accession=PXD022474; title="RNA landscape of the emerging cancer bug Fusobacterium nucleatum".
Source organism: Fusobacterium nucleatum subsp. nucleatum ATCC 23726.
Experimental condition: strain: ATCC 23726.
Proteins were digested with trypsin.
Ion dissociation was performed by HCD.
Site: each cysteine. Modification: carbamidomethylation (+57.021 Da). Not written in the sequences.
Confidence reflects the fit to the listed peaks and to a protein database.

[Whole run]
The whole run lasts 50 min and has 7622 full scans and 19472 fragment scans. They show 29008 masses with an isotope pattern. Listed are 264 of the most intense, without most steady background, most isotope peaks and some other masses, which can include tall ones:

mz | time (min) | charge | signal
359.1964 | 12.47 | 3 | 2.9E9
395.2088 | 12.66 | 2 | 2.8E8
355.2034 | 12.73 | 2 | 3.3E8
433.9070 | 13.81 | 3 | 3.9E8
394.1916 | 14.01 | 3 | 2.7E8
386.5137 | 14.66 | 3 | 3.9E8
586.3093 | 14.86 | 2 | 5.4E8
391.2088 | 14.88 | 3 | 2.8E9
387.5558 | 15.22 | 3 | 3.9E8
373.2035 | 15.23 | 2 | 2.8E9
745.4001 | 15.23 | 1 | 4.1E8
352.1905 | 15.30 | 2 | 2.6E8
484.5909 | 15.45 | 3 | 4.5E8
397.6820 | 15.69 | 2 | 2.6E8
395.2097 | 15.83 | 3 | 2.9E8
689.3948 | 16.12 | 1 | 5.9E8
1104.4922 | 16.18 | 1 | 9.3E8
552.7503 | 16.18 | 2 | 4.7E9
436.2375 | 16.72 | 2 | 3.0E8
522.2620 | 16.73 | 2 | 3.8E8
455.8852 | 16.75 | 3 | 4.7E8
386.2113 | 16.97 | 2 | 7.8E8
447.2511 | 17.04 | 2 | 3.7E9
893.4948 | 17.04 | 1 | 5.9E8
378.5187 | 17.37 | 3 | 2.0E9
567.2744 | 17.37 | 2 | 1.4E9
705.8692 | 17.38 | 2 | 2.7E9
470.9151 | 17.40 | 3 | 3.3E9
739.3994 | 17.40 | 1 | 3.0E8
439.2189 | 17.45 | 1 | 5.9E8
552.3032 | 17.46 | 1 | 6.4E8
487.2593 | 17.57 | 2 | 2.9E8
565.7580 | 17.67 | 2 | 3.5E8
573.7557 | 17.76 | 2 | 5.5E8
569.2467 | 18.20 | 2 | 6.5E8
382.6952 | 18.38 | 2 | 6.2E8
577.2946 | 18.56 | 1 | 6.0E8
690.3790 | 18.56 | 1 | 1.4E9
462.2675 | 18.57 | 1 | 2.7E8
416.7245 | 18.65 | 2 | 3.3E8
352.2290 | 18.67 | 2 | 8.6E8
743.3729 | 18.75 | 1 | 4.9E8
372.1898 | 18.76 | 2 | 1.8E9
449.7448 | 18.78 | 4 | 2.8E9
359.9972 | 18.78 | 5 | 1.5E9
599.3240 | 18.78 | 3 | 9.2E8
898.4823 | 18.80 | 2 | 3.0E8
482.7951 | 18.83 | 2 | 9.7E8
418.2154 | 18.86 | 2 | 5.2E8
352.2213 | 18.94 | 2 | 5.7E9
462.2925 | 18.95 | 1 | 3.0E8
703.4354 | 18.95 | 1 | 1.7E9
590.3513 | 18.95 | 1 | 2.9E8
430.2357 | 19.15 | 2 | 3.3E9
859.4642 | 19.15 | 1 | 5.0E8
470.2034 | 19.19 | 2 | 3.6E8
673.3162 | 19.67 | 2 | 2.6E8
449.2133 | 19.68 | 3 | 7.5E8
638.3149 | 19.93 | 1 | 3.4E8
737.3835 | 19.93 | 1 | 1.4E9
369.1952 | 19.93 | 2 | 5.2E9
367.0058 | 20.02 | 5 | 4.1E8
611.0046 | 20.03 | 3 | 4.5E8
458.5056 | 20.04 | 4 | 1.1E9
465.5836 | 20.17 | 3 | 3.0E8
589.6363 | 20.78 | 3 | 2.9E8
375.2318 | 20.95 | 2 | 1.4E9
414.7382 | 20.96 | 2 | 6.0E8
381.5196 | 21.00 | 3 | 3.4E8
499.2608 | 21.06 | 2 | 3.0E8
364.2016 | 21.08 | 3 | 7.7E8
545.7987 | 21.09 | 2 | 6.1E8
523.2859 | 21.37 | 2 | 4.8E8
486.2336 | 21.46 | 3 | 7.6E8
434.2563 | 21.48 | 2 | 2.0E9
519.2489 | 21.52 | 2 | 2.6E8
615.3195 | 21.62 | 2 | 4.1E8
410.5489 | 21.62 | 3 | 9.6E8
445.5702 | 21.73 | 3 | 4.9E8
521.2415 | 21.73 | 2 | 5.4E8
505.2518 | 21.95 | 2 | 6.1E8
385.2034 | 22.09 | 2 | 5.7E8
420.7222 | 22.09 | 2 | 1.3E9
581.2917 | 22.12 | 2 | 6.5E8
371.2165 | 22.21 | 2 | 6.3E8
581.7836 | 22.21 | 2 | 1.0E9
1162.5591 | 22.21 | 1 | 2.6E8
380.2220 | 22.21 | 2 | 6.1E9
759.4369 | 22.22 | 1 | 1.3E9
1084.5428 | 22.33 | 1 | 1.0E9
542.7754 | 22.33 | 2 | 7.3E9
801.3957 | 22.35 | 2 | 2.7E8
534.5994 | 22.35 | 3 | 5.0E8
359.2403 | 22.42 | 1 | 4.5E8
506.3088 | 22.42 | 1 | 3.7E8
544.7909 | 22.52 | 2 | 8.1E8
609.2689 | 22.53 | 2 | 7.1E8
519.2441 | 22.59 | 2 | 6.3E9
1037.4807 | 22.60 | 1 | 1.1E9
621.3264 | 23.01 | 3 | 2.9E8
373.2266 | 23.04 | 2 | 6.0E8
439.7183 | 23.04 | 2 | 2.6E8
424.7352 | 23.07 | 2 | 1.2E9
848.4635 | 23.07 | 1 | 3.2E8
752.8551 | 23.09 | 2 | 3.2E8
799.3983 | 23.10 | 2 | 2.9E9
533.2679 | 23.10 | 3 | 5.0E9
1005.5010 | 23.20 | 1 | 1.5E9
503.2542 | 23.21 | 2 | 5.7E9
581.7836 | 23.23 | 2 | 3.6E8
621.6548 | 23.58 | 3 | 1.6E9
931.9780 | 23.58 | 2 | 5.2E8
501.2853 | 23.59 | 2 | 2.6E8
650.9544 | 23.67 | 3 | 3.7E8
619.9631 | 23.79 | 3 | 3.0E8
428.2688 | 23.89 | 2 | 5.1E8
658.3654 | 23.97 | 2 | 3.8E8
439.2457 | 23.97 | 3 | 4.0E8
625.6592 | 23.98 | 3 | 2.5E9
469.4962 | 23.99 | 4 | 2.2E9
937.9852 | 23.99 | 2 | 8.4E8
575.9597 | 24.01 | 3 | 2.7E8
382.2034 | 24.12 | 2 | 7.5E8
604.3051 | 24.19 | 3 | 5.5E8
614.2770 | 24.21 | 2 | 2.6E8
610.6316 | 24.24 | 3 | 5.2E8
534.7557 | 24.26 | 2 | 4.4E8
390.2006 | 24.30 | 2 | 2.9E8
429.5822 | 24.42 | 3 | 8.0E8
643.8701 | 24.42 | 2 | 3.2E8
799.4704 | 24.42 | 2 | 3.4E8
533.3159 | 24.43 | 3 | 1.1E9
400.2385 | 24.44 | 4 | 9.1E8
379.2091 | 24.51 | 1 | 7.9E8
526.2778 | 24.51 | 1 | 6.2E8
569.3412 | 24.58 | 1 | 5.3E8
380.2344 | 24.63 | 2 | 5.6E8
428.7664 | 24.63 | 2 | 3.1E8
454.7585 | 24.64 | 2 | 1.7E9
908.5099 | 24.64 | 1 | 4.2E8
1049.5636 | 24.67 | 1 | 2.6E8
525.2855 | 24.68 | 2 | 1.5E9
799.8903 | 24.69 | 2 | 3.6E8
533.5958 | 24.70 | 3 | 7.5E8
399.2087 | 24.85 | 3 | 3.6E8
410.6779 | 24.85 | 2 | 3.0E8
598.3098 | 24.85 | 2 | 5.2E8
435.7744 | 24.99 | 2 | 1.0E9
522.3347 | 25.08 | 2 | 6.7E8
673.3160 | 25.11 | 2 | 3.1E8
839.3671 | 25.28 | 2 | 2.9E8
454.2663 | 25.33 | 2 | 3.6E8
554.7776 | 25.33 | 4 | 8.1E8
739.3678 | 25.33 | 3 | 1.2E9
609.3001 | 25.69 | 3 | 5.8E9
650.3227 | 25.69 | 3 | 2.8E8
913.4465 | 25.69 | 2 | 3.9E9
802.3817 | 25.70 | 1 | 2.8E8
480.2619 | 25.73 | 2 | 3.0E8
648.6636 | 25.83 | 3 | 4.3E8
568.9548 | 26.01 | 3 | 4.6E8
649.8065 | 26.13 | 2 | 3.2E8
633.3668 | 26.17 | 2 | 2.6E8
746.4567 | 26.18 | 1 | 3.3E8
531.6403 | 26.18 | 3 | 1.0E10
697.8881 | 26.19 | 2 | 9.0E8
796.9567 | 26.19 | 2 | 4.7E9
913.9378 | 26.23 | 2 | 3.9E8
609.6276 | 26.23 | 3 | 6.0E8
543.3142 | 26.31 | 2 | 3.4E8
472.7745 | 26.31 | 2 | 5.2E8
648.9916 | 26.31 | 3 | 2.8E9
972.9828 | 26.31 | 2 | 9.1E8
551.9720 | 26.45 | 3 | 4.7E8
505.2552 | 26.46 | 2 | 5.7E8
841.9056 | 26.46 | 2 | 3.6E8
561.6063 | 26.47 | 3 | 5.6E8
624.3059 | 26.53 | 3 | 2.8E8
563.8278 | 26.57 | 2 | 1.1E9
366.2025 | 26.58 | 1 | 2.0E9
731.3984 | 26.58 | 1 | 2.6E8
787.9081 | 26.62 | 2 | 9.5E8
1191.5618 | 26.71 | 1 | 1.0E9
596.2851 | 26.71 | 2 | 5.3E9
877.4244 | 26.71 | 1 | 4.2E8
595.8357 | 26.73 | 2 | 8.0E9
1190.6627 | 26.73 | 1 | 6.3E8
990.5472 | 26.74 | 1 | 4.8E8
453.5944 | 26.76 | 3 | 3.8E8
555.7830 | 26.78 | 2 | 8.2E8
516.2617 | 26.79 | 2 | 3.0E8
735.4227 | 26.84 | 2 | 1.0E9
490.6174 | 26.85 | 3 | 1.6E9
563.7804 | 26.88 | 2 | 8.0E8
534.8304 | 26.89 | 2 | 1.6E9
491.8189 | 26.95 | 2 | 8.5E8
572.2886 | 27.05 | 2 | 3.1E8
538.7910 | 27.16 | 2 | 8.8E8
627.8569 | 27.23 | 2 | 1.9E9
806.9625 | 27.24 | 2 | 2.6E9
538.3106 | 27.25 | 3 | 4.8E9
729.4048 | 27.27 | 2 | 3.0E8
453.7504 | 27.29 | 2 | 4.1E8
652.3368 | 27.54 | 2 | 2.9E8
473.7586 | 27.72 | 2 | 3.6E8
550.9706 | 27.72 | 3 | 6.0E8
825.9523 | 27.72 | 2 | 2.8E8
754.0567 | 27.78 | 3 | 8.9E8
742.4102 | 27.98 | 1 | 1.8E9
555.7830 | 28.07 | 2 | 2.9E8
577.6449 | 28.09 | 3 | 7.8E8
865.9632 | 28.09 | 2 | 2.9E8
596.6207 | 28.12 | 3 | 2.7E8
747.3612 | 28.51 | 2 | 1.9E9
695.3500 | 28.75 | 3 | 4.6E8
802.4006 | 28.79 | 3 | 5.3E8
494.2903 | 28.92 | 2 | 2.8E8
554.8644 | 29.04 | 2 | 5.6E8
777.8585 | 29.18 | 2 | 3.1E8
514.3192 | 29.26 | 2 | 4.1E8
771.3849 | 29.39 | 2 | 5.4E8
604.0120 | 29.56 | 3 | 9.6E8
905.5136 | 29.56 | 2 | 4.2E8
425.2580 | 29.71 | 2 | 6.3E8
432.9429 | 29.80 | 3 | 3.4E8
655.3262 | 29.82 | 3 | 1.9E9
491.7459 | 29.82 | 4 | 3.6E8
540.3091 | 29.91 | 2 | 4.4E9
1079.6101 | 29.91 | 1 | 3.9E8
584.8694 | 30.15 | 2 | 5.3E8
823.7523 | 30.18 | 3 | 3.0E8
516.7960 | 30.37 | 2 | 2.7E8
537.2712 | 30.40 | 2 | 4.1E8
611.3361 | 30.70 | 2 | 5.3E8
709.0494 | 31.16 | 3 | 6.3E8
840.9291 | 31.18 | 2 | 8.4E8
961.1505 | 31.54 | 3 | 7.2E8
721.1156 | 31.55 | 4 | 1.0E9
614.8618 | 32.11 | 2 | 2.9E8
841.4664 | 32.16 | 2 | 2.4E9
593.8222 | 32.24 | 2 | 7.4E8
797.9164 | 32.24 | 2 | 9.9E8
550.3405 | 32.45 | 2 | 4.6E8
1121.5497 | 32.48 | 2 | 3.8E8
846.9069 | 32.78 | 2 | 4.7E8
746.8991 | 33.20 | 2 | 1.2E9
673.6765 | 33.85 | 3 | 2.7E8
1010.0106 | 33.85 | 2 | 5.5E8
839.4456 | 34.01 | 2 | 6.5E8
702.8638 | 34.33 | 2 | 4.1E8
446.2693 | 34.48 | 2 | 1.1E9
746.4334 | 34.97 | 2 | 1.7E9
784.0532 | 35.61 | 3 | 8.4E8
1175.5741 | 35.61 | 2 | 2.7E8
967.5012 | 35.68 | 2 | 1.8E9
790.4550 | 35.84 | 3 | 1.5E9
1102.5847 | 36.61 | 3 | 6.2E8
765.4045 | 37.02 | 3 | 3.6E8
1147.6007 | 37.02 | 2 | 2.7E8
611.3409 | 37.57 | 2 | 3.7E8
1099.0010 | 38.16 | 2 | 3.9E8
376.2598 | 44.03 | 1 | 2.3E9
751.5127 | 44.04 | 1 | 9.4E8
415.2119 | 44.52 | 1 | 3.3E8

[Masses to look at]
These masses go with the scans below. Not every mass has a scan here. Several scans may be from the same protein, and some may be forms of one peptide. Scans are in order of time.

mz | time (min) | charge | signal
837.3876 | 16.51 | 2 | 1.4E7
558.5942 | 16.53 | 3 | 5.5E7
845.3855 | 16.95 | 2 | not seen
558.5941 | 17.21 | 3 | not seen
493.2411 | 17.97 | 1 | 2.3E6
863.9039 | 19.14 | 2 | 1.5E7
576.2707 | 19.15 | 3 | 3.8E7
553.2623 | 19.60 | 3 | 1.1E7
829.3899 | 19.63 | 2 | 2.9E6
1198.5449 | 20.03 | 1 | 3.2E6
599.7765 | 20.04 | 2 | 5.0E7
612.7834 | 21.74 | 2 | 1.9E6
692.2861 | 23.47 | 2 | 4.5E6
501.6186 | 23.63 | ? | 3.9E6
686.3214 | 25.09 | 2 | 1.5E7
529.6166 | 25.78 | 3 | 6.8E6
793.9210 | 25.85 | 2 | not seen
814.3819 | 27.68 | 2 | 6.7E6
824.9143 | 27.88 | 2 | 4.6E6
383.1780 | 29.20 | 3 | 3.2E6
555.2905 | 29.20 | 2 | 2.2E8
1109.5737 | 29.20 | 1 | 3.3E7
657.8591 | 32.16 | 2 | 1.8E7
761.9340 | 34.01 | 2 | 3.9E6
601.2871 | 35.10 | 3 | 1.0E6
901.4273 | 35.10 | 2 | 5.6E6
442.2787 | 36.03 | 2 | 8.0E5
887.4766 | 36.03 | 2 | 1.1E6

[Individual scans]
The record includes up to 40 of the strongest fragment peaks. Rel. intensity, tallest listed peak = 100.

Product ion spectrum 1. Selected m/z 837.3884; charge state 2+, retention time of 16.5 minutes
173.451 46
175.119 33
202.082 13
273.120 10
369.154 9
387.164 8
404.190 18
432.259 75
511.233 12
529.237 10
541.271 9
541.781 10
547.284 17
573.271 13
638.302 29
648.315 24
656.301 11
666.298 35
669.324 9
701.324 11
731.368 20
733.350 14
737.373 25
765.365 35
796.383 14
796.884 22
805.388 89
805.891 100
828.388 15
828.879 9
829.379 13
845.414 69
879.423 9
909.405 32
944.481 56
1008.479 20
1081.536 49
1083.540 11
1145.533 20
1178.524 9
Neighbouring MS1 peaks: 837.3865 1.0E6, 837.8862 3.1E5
Peak annotations: 175.12 = y1 +R, 432.26 = y4 +SAV, 547.28 = y5 +D, 909.41 = y8 +NM[Oxidation]T, 1008.48 = y9 +V, 1145.53 = y10 +H, 573.27 = y10^2, 529.24 = b7, 666.30 = b8 +H, 765.37 = b9 +V, 731.37 = y7-64, 845.41 = y8-64, 944.48 = y9-64, 1081.54 = y10-64, 541.27 = y10-64^2, 511.23 = b7-18, 1178.52 = b13-64, 638.30 = a8, 737.37 = a9, 805.39 = precursor-64^2, 828.39 = precursor-18^2, 828.88 = precursor-17^2, 273.12 = int. SGAG, 805.89 = precursor-64^2+i, 829.38 = precursor-17^2+i
Assignment: ASGAGGQHVNM[Oxidation]TDSAVR
Probability: 0.90
Not ruled out: -

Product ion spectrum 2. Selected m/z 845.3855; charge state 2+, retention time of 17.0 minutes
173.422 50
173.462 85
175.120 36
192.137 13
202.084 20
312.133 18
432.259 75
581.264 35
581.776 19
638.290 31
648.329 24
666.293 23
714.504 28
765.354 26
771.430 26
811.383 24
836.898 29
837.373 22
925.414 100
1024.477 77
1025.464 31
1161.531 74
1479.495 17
Peak annotations: 175.12 = y1 +R, 432.26 = y4 +SAV, 648.33 = y6 +TD, 925.41 = y8 +NM[Dioxidation], 1024.48 = y9 +V, 1161.53 = y10 +H, 581.26 = y10^2, 666.29 = b8, 765.35 = b9 +V
Assignment: ASGAGGQHVNM[Dioxidation]TDSAVR
Probability: 0.40
Not ruled out: -

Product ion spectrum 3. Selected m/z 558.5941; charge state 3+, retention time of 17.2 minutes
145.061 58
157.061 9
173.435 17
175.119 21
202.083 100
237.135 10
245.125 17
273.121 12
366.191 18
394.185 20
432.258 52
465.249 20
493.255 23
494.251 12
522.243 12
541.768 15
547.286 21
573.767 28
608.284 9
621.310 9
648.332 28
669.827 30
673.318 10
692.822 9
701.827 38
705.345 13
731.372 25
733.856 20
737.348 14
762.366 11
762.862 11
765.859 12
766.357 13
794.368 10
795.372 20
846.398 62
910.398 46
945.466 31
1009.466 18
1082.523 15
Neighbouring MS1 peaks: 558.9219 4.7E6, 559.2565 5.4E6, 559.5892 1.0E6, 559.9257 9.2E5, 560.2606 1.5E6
The same neutral mass as scan 1, in a different charge state. Recurring here: scan 1's y1, y4 and y5.
Peak annotations: 175.12 = y1 +R, 432.26 = y4 +SAV, 547.29 = y5 +D, 648.33 = y6 +T, 795.37 = y7 +M[Oxidation], 731.37 = y7-64
Assignment: ASGAGGQHVNM[Oxidation]TDSAVR
Probability: 0.90
Not ruled out: -

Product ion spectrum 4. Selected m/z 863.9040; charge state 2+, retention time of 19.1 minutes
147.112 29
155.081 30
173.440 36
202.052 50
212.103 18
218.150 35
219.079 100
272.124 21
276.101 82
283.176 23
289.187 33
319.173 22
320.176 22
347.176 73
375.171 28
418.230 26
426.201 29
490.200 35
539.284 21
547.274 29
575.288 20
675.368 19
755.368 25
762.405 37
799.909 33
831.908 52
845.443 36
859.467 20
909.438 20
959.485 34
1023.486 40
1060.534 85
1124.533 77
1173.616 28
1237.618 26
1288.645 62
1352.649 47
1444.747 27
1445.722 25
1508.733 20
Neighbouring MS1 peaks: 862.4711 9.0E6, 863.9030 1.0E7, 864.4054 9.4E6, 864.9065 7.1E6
Peak annotations: 147.11 = y1 +K, 218.15 = y2 +A, 289.19 = y3 +A, 418.23 = y4 +E, 547.27 = y5 +E, 675.37 = y6 +K, 762.41 = y7 +S, 909.44 = y8 +M[Oxidation], 1023.49 = y9 +N, 1124.53 = y10 +T, 1237.62 = y11 +I, 1352.65 = y12 +D, 1508.73 = y14 +GV, 219.08 = b2 +AM[Oxidation], 276.10 = b3 +G, 375.17 = b4 +V, 490.20 = b5 +D, 845.44 = y8-64, 959.49 = y9-64, 1060.53 = y10-64, 1173.62 = y11-64, 1288.65 = y12-64, 155.08 = b2-64, 212.10 = b3-64, 426.20 = b5-64, 539.28 = b6-64, 347.18 = a4, 831.91 = precursor-64^2, 272.12 = int. GVD
Assignment: AM[Oxidation]GVDITNM[Oxidation]SKEEAAK
Probability: 0.99
Not ruled out: -

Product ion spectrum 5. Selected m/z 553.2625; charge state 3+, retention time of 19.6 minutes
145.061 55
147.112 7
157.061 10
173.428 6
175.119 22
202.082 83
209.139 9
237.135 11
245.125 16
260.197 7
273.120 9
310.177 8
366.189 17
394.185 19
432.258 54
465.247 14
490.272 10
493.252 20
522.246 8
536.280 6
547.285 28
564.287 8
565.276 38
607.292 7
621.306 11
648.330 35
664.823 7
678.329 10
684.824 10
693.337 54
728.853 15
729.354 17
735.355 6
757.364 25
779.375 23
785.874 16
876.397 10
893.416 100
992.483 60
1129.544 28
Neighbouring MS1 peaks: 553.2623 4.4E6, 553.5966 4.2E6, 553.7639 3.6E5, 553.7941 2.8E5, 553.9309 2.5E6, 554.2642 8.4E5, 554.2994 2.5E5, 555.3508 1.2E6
Relative to scan 3, the neutral mass is about 15.99 Da lighter. Shared peaks include that scan's y1, y4, y5 and y6. Moved by the same mass: that scan's y7 to 779.38.
Peak annotations: 175.12 = y1 +R, 432.26 = y4 +SAV, 547.29 = y5 +D, 648.33 = y6 +T, 779.38 = y7 +M, 893.42 = y8 +N, 992.48 = y9 +V, 1129.54 = y10 +H, 565.28 = y10^2, 876.40 = y8-17, 145.06 = int. SG, 209.14 = int. HV-28, 237.14 = int. HV, 273.12 = int. SGAG
Assignment: ASGAGGQHVNMTDSAVR
Probability: 0.95
Not ruled out: -

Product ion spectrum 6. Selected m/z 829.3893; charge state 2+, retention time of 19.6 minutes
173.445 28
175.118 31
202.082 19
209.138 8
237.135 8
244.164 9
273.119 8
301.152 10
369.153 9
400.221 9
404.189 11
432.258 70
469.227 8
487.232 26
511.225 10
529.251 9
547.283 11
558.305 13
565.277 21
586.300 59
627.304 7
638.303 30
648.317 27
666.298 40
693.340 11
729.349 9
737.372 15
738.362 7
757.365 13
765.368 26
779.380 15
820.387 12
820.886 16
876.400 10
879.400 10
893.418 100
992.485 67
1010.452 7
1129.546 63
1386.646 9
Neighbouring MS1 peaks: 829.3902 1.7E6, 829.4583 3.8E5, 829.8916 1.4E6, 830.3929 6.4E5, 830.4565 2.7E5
Same neutral mass as scan 5, in a different charge state and at about the same time. Recurring here: scan 5's y1, y4, y5, y7, y8, y9, y10 and y10^2.
Peak annotations: 175.12 = y1 +R, 432.26 = y4 +SAV, 547.28 = y5 +D, 779.38 = y7 +MT, 893.42 = y8 +N, 992.49 = y9 +V, 1129.55 = y10 +H, 565.28 = y10^2, 666.30 = b8, 765.37 = b9 +V, 1010.45 = b11 +NM, 876.40 = y8-17, 511.23 = b7-18, 638.30 = a8, 737.37 = a9, 820.39 = precursor-18^2, 820.89 = precursor-17^2, 237.14 = int. HV, 273.12 = int. SGAG
Assignment: ASGAGGQHVNMTDSAVR
Probability: 0.98
Not ruled out: -

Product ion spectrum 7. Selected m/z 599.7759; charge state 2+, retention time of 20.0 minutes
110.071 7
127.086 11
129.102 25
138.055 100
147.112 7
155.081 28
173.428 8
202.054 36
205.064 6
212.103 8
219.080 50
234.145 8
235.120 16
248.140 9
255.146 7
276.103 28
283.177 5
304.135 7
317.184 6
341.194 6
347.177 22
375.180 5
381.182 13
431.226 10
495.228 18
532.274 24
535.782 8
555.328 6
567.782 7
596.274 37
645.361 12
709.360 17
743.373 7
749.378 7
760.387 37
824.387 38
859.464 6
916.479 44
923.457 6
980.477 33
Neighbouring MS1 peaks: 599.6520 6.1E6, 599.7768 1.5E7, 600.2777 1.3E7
Relative to scan 4, this peptide measures about 528.26 Da lighter. Recurring here: that scan's b2, b3 and y1. Shifted by that mass: that scan's y7 to 234.15 (y2 here), y8 to 381.18 (y3 here), y9 to 495.23 (y4 here), y10 to 596.27 (y5 here), y11 to 709.36 (y6 here).
Peak annotations: 147.11 = y1 +K, 234.15 = y2 +S, 381.18 = y3 +M[Oxidation], 495.23 = y4 +N, 596.27 = y5 +T, 709.36 = y6 +I, 824.39 = y7 +D, 923.46 = y8 +V, 980.48 = y9 +G, 219.08 = b2 +AM[Oxidation], 276.10 = b3 +G, 129.10 = y1-18, 317.18 = y3-64, 431.23 = y4-64, 532.27 = y5-64, 645.36 = y6-64, 760.39 = y7-64, 916.48 = y9-64, 155.08 = b2-64, 212.10 = b3-64, 567.78 = precursor-64^2, 304.14 = int. M[Oxidation]GV
Assignment: AM[Oxidation]GVDITNM[Oxidation]SK
Probability: 0.99
Not ruled out: -

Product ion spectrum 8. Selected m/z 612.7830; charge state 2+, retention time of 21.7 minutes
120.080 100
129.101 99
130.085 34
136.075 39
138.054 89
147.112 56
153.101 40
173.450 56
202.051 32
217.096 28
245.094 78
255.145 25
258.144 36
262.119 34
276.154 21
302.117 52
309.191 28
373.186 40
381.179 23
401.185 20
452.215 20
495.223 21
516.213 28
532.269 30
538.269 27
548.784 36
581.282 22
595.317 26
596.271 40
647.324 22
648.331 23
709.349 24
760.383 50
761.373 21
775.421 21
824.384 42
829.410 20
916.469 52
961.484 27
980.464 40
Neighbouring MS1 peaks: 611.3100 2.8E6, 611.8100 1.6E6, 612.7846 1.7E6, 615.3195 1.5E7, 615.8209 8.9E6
Compared with scan 7, this peptide measures about 26.01 Da heavier. The peaks in common include scan 7's y1, y3, y4, y5, y6, y7 and y9. Moved by the same mass: that scan's b2 to 245.09, b3 to 302.12.
Peak annotations: 147.11 = y1 +K, 381.18 = y3 +M[Oxidation]S, 495.22 = y4 +N, 596.27 = y5 +T, 709.35 = y6 +I, 824.38 = y7 +D, 980.46 = y9 +GV, 245.09 = b2 +[Acetyl]-AM, 302.12 = b3 +G, 401.19 = b4 +V, 516.21 = b5 +D, 129.10 = y1-18, 130.09 = y1-17, 532.27 = y5-64, 760.38 = y7-64, 916.47 = y9-64, 373.19 = a4
Assignment: [Acetyl]-AMGVDITNM[Oxidation]SK
Probability: 0.90
Not ruled out: -

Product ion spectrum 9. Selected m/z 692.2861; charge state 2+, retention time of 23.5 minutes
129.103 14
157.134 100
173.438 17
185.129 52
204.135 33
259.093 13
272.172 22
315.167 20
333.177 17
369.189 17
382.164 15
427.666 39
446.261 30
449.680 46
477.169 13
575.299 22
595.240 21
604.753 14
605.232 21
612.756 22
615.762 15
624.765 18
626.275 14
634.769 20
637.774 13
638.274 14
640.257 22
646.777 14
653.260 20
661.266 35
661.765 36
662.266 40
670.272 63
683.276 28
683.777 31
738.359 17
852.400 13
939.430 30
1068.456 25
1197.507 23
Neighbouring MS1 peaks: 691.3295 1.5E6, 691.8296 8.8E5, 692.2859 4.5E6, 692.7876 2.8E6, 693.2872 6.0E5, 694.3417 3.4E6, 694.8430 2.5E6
Peak annotations: 272.17 = y2 +PR, 1197.51 = y11, 634.77 = y12^2 +A, 369.19 = y3-17, 605.23 = b6-18, 683.28 = precursor-18^2, 683.78 = precursor-17^2
Assignment: DALADVCTGGNPR + a calcium ion in place of two protons (+37.947 Da) (site open)
Probability: 0.25
Not ruled out: -

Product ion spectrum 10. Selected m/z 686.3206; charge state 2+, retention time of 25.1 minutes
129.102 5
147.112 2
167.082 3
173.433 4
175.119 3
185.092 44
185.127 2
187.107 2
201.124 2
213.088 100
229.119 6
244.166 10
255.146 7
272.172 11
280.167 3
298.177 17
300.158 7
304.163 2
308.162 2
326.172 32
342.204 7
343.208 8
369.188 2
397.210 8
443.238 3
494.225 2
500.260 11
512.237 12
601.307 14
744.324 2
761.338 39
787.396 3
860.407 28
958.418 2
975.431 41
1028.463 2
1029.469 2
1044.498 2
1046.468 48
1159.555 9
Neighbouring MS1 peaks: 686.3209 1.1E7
Peak annotations: 175.12 = y1 +R, 272.17 = y2 +P, 443.24 = y4 +GN, 500.26 = y5 +G, 601.31 = y6 +T, 761.34 = y7 +C, 860.41 = y8 +V, 975.43 = y9 +D, 1046.47 = y10 +A, 1159.56 = y11 +L, 213.09 = b2 +[Delta:H(2)C(2)]-DA, 326.17 = b3 +L, 397.21 = b4 +A, 512.24 = b5 +D, 255.15 = y2-17, 369.19 = y3-17, 1028.46 = y10-18, 308.16 = b3-18, 494.23 = b5-18, 185.09 = a2, 298.18 = a3, 185.13 = int. AL, 300.16 = int. LAD, 1029.47 = y10-18+i
Assignment: [Delta:H(2)C(2)]-DALADVCTGGNPR
Probability: 0.80
Not ruled out: -

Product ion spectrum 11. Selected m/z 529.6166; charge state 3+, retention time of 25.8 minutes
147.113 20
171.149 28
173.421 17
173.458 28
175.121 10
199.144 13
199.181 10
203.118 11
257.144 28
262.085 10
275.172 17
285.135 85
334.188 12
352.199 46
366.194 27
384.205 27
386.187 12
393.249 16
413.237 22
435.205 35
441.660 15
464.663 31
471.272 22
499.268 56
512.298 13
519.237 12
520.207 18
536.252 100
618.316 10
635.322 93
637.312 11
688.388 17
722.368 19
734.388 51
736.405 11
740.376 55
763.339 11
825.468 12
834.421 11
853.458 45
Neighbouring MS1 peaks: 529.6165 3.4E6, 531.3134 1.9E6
Peak annotations: 147.11 = y1 +K, 275.17 = y2 +Q, 435.21 = y3 +C, 536.25 = y4 +T, 635.32 = y5 +V, 734.39 = y6 +V, 352.20 = b3 +ITH, 499.27 = b4 +F, 740.38 = b7 +PSG, 853.46 = b8 +I, 334.19 = b3-18, 722.37 = b7-18, 471.27 = a4, 825.47 = a8, 171.15 = int. VV-28, 199.14 = int. VV, 262.09 = int. TC, 285.14 = int. HF, 386.19 = int. THF
Assignment: ITHFPSGIVVTCQK
Probability: 0.99
Not ruled out: -

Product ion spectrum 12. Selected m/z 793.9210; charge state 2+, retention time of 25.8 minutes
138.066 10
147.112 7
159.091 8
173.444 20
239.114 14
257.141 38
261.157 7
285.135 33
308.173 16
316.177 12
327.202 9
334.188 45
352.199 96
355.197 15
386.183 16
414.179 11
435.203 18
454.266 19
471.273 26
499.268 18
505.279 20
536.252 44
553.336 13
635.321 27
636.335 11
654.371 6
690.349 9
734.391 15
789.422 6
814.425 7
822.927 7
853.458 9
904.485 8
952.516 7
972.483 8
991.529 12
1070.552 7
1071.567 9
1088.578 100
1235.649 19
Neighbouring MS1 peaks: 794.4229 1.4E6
Same neutral mass as scan 11, at another charge and at about the same time. Recurring here: scan 11's b3, b4, b8, y1, y3, y4, y5 and y6.
Peak annotations: 147.11 = y1 +K, 435.20 = y3 +CQ, 536.25 = y4 +T, 635.32 = y5 +V, 734.39 = y6 +V, 904.49 = y8 +GI, 991.53 = y9 +S, 1088.58 = y10 +P, 1235.65 = y11 +F, 352.20 = b3 +ITH, 499.27 = b4 +F, 853.46 = b8, 952.52 = b9 +V, 1071.57 = y10-17, 334.19 = b3-18, 471.27 = a4, 239.11 = int. TH, 257.14 = int. HF-28, 285.14 = int. HF, 355.20 = int. PSGI, 386.18 = int. THF, 454.27 = int. PSGIV, 553.34 = int. PSGIVV
Assignment: ITHFPSGIVVTCQK
Probability: 0.99
Not ruled out: -

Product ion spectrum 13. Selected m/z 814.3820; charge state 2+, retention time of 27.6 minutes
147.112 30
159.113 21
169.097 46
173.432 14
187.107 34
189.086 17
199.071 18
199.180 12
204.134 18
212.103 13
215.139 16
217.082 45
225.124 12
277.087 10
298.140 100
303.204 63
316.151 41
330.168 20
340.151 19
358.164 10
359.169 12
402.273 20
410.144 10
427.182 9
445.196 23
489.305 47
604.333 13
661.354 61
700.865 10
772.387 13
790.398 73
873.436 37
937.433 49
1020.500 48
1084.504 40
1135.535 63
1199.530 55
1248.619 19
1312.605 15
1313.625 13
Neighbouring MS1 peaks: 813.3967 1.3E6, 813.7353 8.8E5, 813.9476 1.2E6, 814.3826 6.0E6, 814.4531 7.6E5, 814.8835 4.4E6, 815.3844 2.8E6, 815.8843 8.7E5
Peak annotations: 147.11 = y1 +K, 303.20 = y3 +GV, 402.27 = y4 +V, 489.31 = y5 +S, 604.33 = y6 +D, 661.35 = y7 +G, 790.40 = y8 +E, 937.43 = y9 +M[Oxidation], 1084.50 = y10 +F, 1199.53 = y11 +D, 1312.61 = y12 +L, 187.11 = b2 +VS, 316.15 = b3 +E, 772.39 = y8-18, 873.44 = y9-64, 1020.50 = y10-64, 1135.54 = y11-64, 1248.62 = y12-64, 169.10 = b2-18, 298.14 = b3-18, 159.11 = a2, 189.09 = int. SE-28, 199.07 = int. SE-18, 217.08 = int. SE, 277.09 = int. M[Oxidation]E, 330.17 = int. SEL, 340.15 = int. ELD-18, 358.16 = int. ELD, 445.20 = int. SELD
Assignment: VSELDFM[Oxidation]EGDSVGVK
Probability: 0.99
Not ruled out: -

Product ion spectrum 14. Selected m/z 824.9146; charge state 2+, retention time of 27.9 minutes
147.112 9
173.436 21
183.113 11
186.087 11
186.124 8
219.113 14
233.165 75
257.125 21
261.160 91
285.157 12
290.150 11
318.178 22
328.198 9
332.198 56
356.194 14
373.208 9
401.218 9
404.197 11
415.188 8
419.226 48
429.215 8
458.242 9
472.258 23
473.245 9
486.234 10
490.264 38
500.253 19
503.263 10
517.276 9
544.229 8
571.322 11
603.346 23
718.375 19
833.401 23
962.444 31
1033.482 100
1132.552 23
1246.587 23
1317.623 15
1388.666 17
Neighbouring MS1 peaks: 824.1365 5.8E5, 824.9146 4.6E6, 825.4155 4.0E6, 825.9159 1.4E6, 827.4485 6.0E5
Peak annotations: -
Assignment: unknown

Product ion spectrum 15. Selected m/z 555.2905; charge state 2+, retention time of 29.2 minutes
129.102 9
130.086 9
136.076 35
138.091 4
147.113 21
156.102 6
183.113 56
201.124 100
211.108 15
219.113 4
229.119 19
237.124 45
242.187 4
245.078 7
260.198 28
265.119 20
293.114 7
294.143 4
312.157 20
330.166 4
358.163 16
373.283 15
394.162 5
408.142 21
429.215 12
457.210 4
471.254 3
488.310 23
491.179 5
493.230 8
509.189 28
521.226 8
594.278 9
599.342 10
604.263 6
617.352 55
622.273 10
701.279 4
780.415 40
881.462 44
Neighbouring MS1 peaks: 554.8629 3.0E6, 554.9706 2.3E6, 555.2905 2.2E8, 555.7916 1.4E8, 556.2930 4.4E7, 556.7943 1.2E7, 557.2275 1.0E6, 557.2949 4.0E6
Peak annotations: 147.11 = y1 +K, 260.20 = y2 +L, 373.28 = y3 +I, 488.31 = y4 +D, 617.35 = y5 +E, 780.42 = y6 +Y, 881.46 = y7 +T, 229.12 = b2 +EV, 330.17 = b3 +T, 493.23 = b4 +Y, 622.27 = b5 +E, 129.10 = y1-18, 130.09 = y1-17, 242.19 = y2-18, 599.34 = y5-18, 211.11 = b2-18, 312.16 = b3-18, 604.26 = b5-18, 201.12 = a2, 594.28 = a5, 237.12 = int. TY-28, 245.08 = int. ED, 265.12 = int. TY, 293.11 = int. YE, 358.16 = int. EDI, 394.16 = int. TYE, 408.14 = int. YED, 509.19 = int. TYED, 521.23 = int. YEDI, 136.08 = imm. Y
Assignment: EVTYEDILK
Probability: 0.99
Not ruled out: -

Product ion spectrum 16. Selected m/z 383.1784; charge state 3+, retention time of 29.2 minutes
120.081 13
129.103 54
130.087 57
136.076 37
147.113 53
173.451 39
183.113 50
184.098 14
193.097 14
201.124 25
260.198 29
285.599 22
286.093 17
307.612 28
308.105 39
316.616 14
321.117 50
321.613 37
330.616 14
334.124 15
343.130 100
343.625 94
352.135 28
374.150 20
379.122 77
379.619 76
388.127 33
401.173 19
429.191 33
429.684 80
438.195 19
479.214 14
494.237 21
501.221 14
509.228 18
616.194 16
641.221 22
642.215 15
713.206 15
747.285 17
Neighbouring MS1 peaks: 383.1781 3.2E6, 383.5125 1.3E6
Peak annotations: 147.11 = y1 +K, 260.20 = y2 +L, 129.10 = y1-18, 130.09 = y1-17, 401.17 = y6-17^2, 501.22 = y8-17^2, 642.22 = b5-18, 201.12 = a2, 136.08 = imm. Y
Assignment: EVTYEDILK with a calcium ion in place of two protons (+37.947 Da) (unlocalised)
Probability: 0.35
Not ruled out: -

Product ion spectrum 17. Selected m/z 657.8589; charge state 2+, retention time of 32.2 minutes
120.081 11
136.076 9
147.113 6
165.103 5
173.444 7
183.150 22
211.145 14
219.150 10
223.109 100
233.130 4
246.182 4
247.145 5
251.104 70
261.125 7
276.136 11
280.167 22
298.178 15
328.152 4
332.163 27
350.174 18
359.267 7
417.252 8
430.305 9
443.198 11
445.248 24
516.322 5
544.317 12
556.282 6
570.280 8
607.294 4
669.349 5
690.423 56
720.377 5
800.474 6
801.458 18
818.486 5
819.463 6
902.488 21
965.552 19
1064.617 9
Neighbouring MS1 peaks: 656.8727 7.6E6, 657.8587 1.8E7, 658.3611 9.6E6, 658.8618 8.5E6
Peak annotations: 147.11 = y1 +K, 246.18 = y2 +V, 359.27 = y3 +L, 430.31 = y4 +A, 690.42 = y6 +PY, 818.49 = y7 +Q, 965.55 = y8 +F, 1064.62 = y9 +V, 251.10 = b2 +SY, 350.17 = b3 +V, 801.46 = y7-17, 332.16 = b3-18, 607.29 = b5-18, 223.11 = a2, 219.15 = int. VF-28, 233.13 = int. PY-28, 247.15 = int. VF, 261.13 = int. PY, 276.14 = int. FQ, 445.25 = int. PYAL, 544.32 = int. PYALV, 120.08 = imm. F, 136.08 = imm. Y
Assignment: SYVFQPYALVK
Probability: 0.99
Not ruled out: -

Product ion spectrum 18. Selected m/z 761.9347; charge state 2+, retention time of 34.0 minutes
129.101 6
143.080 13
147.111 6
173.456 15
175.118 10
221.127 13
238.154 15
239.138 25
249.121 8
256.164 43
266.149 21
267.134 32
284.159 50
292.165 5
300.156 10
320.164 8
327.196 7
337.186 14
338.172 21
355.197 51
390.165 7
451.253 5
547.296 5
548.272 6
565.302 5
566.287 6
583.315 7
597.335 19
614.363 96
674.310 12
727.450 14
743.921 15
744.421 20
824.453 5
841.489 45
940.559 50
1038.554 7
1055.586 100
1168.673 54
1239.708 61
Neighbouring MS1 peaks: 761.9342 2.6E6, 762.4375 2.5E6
Peak annotations: -
Assignment: no peptide assigned

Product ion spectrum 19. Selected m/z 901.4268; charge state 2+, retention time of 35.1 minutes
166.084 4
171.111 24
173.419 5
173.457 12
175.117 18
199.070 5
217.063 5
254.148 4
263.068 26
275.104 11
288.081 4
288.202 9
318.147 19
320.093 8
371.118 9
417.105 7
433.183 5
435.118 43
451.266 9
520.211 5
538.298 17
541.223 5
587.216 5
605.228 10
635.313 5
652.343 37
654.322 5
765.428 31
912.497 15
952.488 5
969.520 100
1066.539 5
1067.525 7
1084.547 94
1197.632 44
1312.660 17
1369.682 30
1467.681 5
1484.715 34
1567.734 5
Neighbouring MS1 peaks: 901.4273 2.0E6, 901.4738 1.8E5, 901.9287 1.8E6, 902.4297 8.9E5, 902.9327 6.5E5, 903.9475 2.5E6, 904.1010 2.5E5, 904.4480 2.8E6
Peak annotations: 175.12 = y1 +R, 288.20 = y2 +L, 451.27 = y3 +Y, 538.30 = y4 +S, 652.34 = y5 +N, 765.43 = y6 +I, 912.50 = y7 +F, 969.52 = y8 +G, 1084.55 = y9 +D, 1197.63 = y10 +I, 1312.66 = y11 +D, 1369.68 = y12 +G, 1484.72 = y13 +D, 171.11 = b2 +AV, 318.15 = b3 +M[Oxidation], 433.18 = b4 +D, 605.23 = b6 +GD, 635.31 = y5-17, 952.49 = y8-17, 1066.54 = y9-18, 1067.53 = y9-17, 1467.68 = y13-17, 587.22 = b6-18, 263.07 = int. M[Oxidation]D, 288.08 = int. DGD, 320.09 = int. M[Oxidation]DG, 435.12 = int. M[Oxidation]DGD
Assignment: AVM[Oxidation]DGDIDGFINSYLR
Probability: 0.99
Not ruled out: -

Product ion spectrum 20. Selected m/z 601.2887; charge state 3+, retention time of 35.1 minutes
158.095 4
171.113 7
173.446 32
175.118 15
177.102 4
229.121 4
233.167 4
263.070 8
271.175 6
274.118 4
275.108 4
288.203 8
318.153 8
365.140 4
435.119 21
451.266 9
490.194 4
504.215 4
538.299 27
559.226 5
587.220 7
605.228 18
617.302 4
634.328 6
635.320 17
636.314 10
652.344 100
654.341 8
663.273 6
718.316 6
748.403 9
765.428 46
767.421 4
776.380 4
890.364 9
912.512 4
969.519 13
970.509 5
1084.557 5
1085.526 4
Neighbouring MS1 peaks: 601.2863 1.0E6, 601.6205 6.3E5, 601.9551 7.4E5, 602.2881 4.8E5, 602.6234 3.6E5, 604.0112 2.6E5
The same neutral mass as scan 19, at another charge and at about the same time. The peaks in common include scan 19's y2, y3, y4, y5, y6, y7, y8 and y9.
Peak annotations: 175.12 = y1 +R, 288.20 = y2 +L, 451.27 = y3 +Y, 538.30 = y4 +S, 652.34 = y5 +N, 765.43 = y6 +I, 912.51 = y7 +F, 969.52 = y8 +G, 1084.56 = y9 +D, 171.11 = b2 +AV, 318.15 = b3 +M[Oxidation], 490.19 = b5 +DG, 605.23 = b6 +D, 718.32 = b7 +I, 890.36 = b9 +DG, 158.10 = y1-17, 271.18 = y2-17, 634.33 = y5-18, 635.32 = y5-17, 748.40 = y6-17, 587.22 = b6-18, 229.12 = int. DI, 263.07 = int. M[Oxidation]D, 435.12 = int. M[Oxidation]DGD
Assignment: AVM[Oxidation]DGDIDGFINSYLR
Probability: 0.99
Not ruled out: -

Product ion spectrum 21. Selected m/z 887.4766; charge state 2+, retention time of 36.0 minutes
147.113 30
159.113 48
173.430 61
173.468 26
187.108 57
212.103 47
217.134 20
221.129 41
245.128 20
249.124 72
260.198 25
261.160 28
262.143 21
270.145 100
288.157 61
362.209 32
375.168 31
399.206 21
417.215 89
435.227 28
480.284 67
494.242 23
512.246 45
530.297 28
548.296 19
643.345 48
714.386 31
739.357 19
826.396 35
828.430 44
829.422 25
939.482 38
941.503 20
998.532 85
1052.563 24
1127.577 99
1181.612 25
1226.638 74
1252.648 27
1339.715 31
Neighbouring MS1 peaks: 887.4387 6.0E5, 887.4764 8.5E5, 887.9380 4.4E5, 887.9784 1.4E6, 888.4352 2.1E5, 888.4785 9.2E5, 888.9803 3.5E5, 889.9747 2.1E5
Peak annotations: 147.11 = y1 +K, 260.20 = y2 +L, 480.28 = y4 +GY, 643.35 = y5 +Y, 714.39 = y6 +A, 828.43 = y7 +N, 941.50 = y8 +I, 998.53 = y9 +G, 1127.58 = y10 +E, 1226.64 = y11 +V, 1339.72 = y12 +L, 187.11 = b2 +SV, 288.16 = b3 +T, 435.23 = b4 +F, 270.15 = b3-18, 417.22 = b4-18, 530.30 = b5-18, 159.11 = a2, 221.13 = int. TF-28, 249.12 = int. TF, 261.16 = int. FL, 362.21 = int. TFL
Assignment: SVTFLVEGINAYGYLK
Probability: 0.99
Not ruled out: -
Apparently also in the isolation window: FPNYAEILSNISYDK [z=2] - 245.13 = b2, 826.40 = y7, 939.48 = y8, 1052.56 = y9, 1181.61 = y10, 1252.65 = y11

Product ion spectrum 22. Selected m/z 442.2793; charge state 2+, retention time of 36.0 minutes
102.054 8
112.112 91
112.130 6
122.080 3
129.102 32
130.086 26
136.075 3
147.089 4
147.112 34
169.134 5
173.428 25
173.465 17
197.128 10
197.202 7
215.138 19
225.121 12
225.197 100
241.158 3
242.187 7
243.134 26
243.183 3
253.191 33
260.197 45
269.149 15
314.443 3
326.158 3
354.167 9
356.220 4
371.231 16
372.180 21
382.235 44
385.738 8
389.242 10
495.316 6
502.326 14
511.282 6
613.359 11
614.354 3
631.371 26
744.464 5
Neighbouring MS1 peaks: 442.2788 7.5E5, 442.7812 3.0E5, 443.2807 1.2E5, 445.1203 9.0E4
Peak annotations: 147.11 = y1 +K, 260.20 = y2 +L, 389.24 = y3 +E, 502.33 = y4 +L, 631.37 = y5 +E, 744.46 = y6 +L, 253.19 = b2 +[Delta:H(2)C(2)]-LL, 382.24 = b3 +E, 495.32 = b4 +L, 129.10 = y1-18, 130.09 = y1-17, 242.19 = y2-18, 371.23 = y3-18, 613.36 = y5-18, 112.11 = a1, 225.20 = a2, 215.14 = int. LE-28, 243.13 = int. LE, 354.17 = int. ELE-18, 356.22 = int. LEL, 372.18 = int. ELE, 102.05 = imm. E
Assignment: [Delta:H(2)C(2)]-LLELELK
Probability: 0.45
Not ruled out: [Delta:H(2)C(2)]-LLELEIK (prob. 0.45)

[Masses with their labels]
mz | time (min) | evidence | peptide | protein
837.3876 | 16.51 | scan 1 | ASGAGGQHVNM[Oxidation]TDSAVR | prfB
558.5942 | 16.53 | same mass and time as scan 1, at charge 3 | ASGAGGQHVNM[Oxidation]TDSAVR | prfB
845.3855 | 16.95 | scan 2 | ASGAGGQHVNM[Dioxidation]TDSAVR (only a guess) | prfB, if the peptide is right
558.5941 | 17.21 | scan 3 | ASGAGGQHVNM[Oxidation]TDSAVR | prfB
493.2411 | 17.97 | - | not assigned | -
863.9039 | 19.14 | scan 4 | AM[Oxidation]GVDITNM[Oxidation]SKEEAAK | dhaT
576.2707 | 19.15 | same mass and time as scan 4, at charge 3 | AM[Oxidation]GVDITNM[Oxidation]SKEEAAK | dhaT
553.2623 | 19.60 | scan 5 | ASGAGGQHVNMTDSAVR | prfB
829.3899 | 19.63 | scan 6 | ASGAGGQHVNMTDSAVR | prfB
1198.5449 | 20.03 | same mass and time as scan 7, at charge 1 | AM[Oxidation]GVDITNM[Oxidation]SK | dhaT
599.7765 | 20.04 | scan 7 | AM[Oxidation]GVDITNM[Oxidation]SK | dhaT
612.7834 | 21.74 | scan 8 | [Acetyl]-AMGVDITNM[Oxidation]SK | dhaT
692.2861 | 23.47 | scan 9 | DALADVCTGGNPR with a calcium ion in place of two protons (+37.947 Da); the site is not settled (only a guess) | dhaT, if the peptide is right
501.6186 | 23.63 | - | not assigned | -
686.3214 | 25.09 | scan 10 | [Delta:H(2)C(2)]-DALADVCTGGNPR (uncertain) | dhaT, if the peptide is right
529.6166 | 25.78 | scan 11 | ITHFPSGIVVTCQK | prfB
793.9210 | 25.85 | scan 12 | ITHFPSGIVVTCQK | prfB
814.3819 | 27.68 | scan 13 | VSELDFM[Oxidation]EGDSVGVK | prfB
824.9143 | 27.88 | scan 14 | not assigned | -
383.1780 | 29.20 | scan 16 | EVTYEDILK with a calcium ion in place of two protons (+37.947 Da); the site is not settled (only a guess) | dhaT, if the peptide is right
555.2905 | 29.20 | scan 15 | EVTYEDILK | dhaT
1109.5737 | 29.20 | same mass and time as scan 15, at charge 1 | EVTYEDILK | dhaT
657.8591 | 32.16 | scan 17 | SYVFQPYALVK | prfB
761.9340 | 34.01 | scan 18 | not assigned | -
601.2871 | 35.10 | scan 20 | AVM[Oxidation]DGDIDGFINSYLR | prfB
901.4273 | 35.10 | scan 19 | AVM[Oxidation]DGDIDGFINSYLR | prfB
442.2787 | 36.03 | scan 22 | [Delta:H(2)C(2)]-LLELELK (I or L uncertain) | prfB
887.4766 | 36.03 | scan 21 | SVTFLVEGINAYGYLK | prfB

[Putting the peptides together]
- Scans 1, 3, 5, 6, 11, 12, 13, 17, 19, 20, 21 and 22: 7 peptides of Peptide chain release factor 2 (prfB, A0ABN5J3X0). These scans cover residues 145-175, 228-258, 277-283, 307-317 and 330-345 of its 350 residues. Scan 2 may belong here too.
- Scans 4, 7, 8 and 15: 3 peptides of Lactaldehyde reductase domain protein (dhaT, D5RDY5). These scans cover residues 70-85 and 133-141 of its 147 residues. Scans 9, 10 and 16 may belong here too.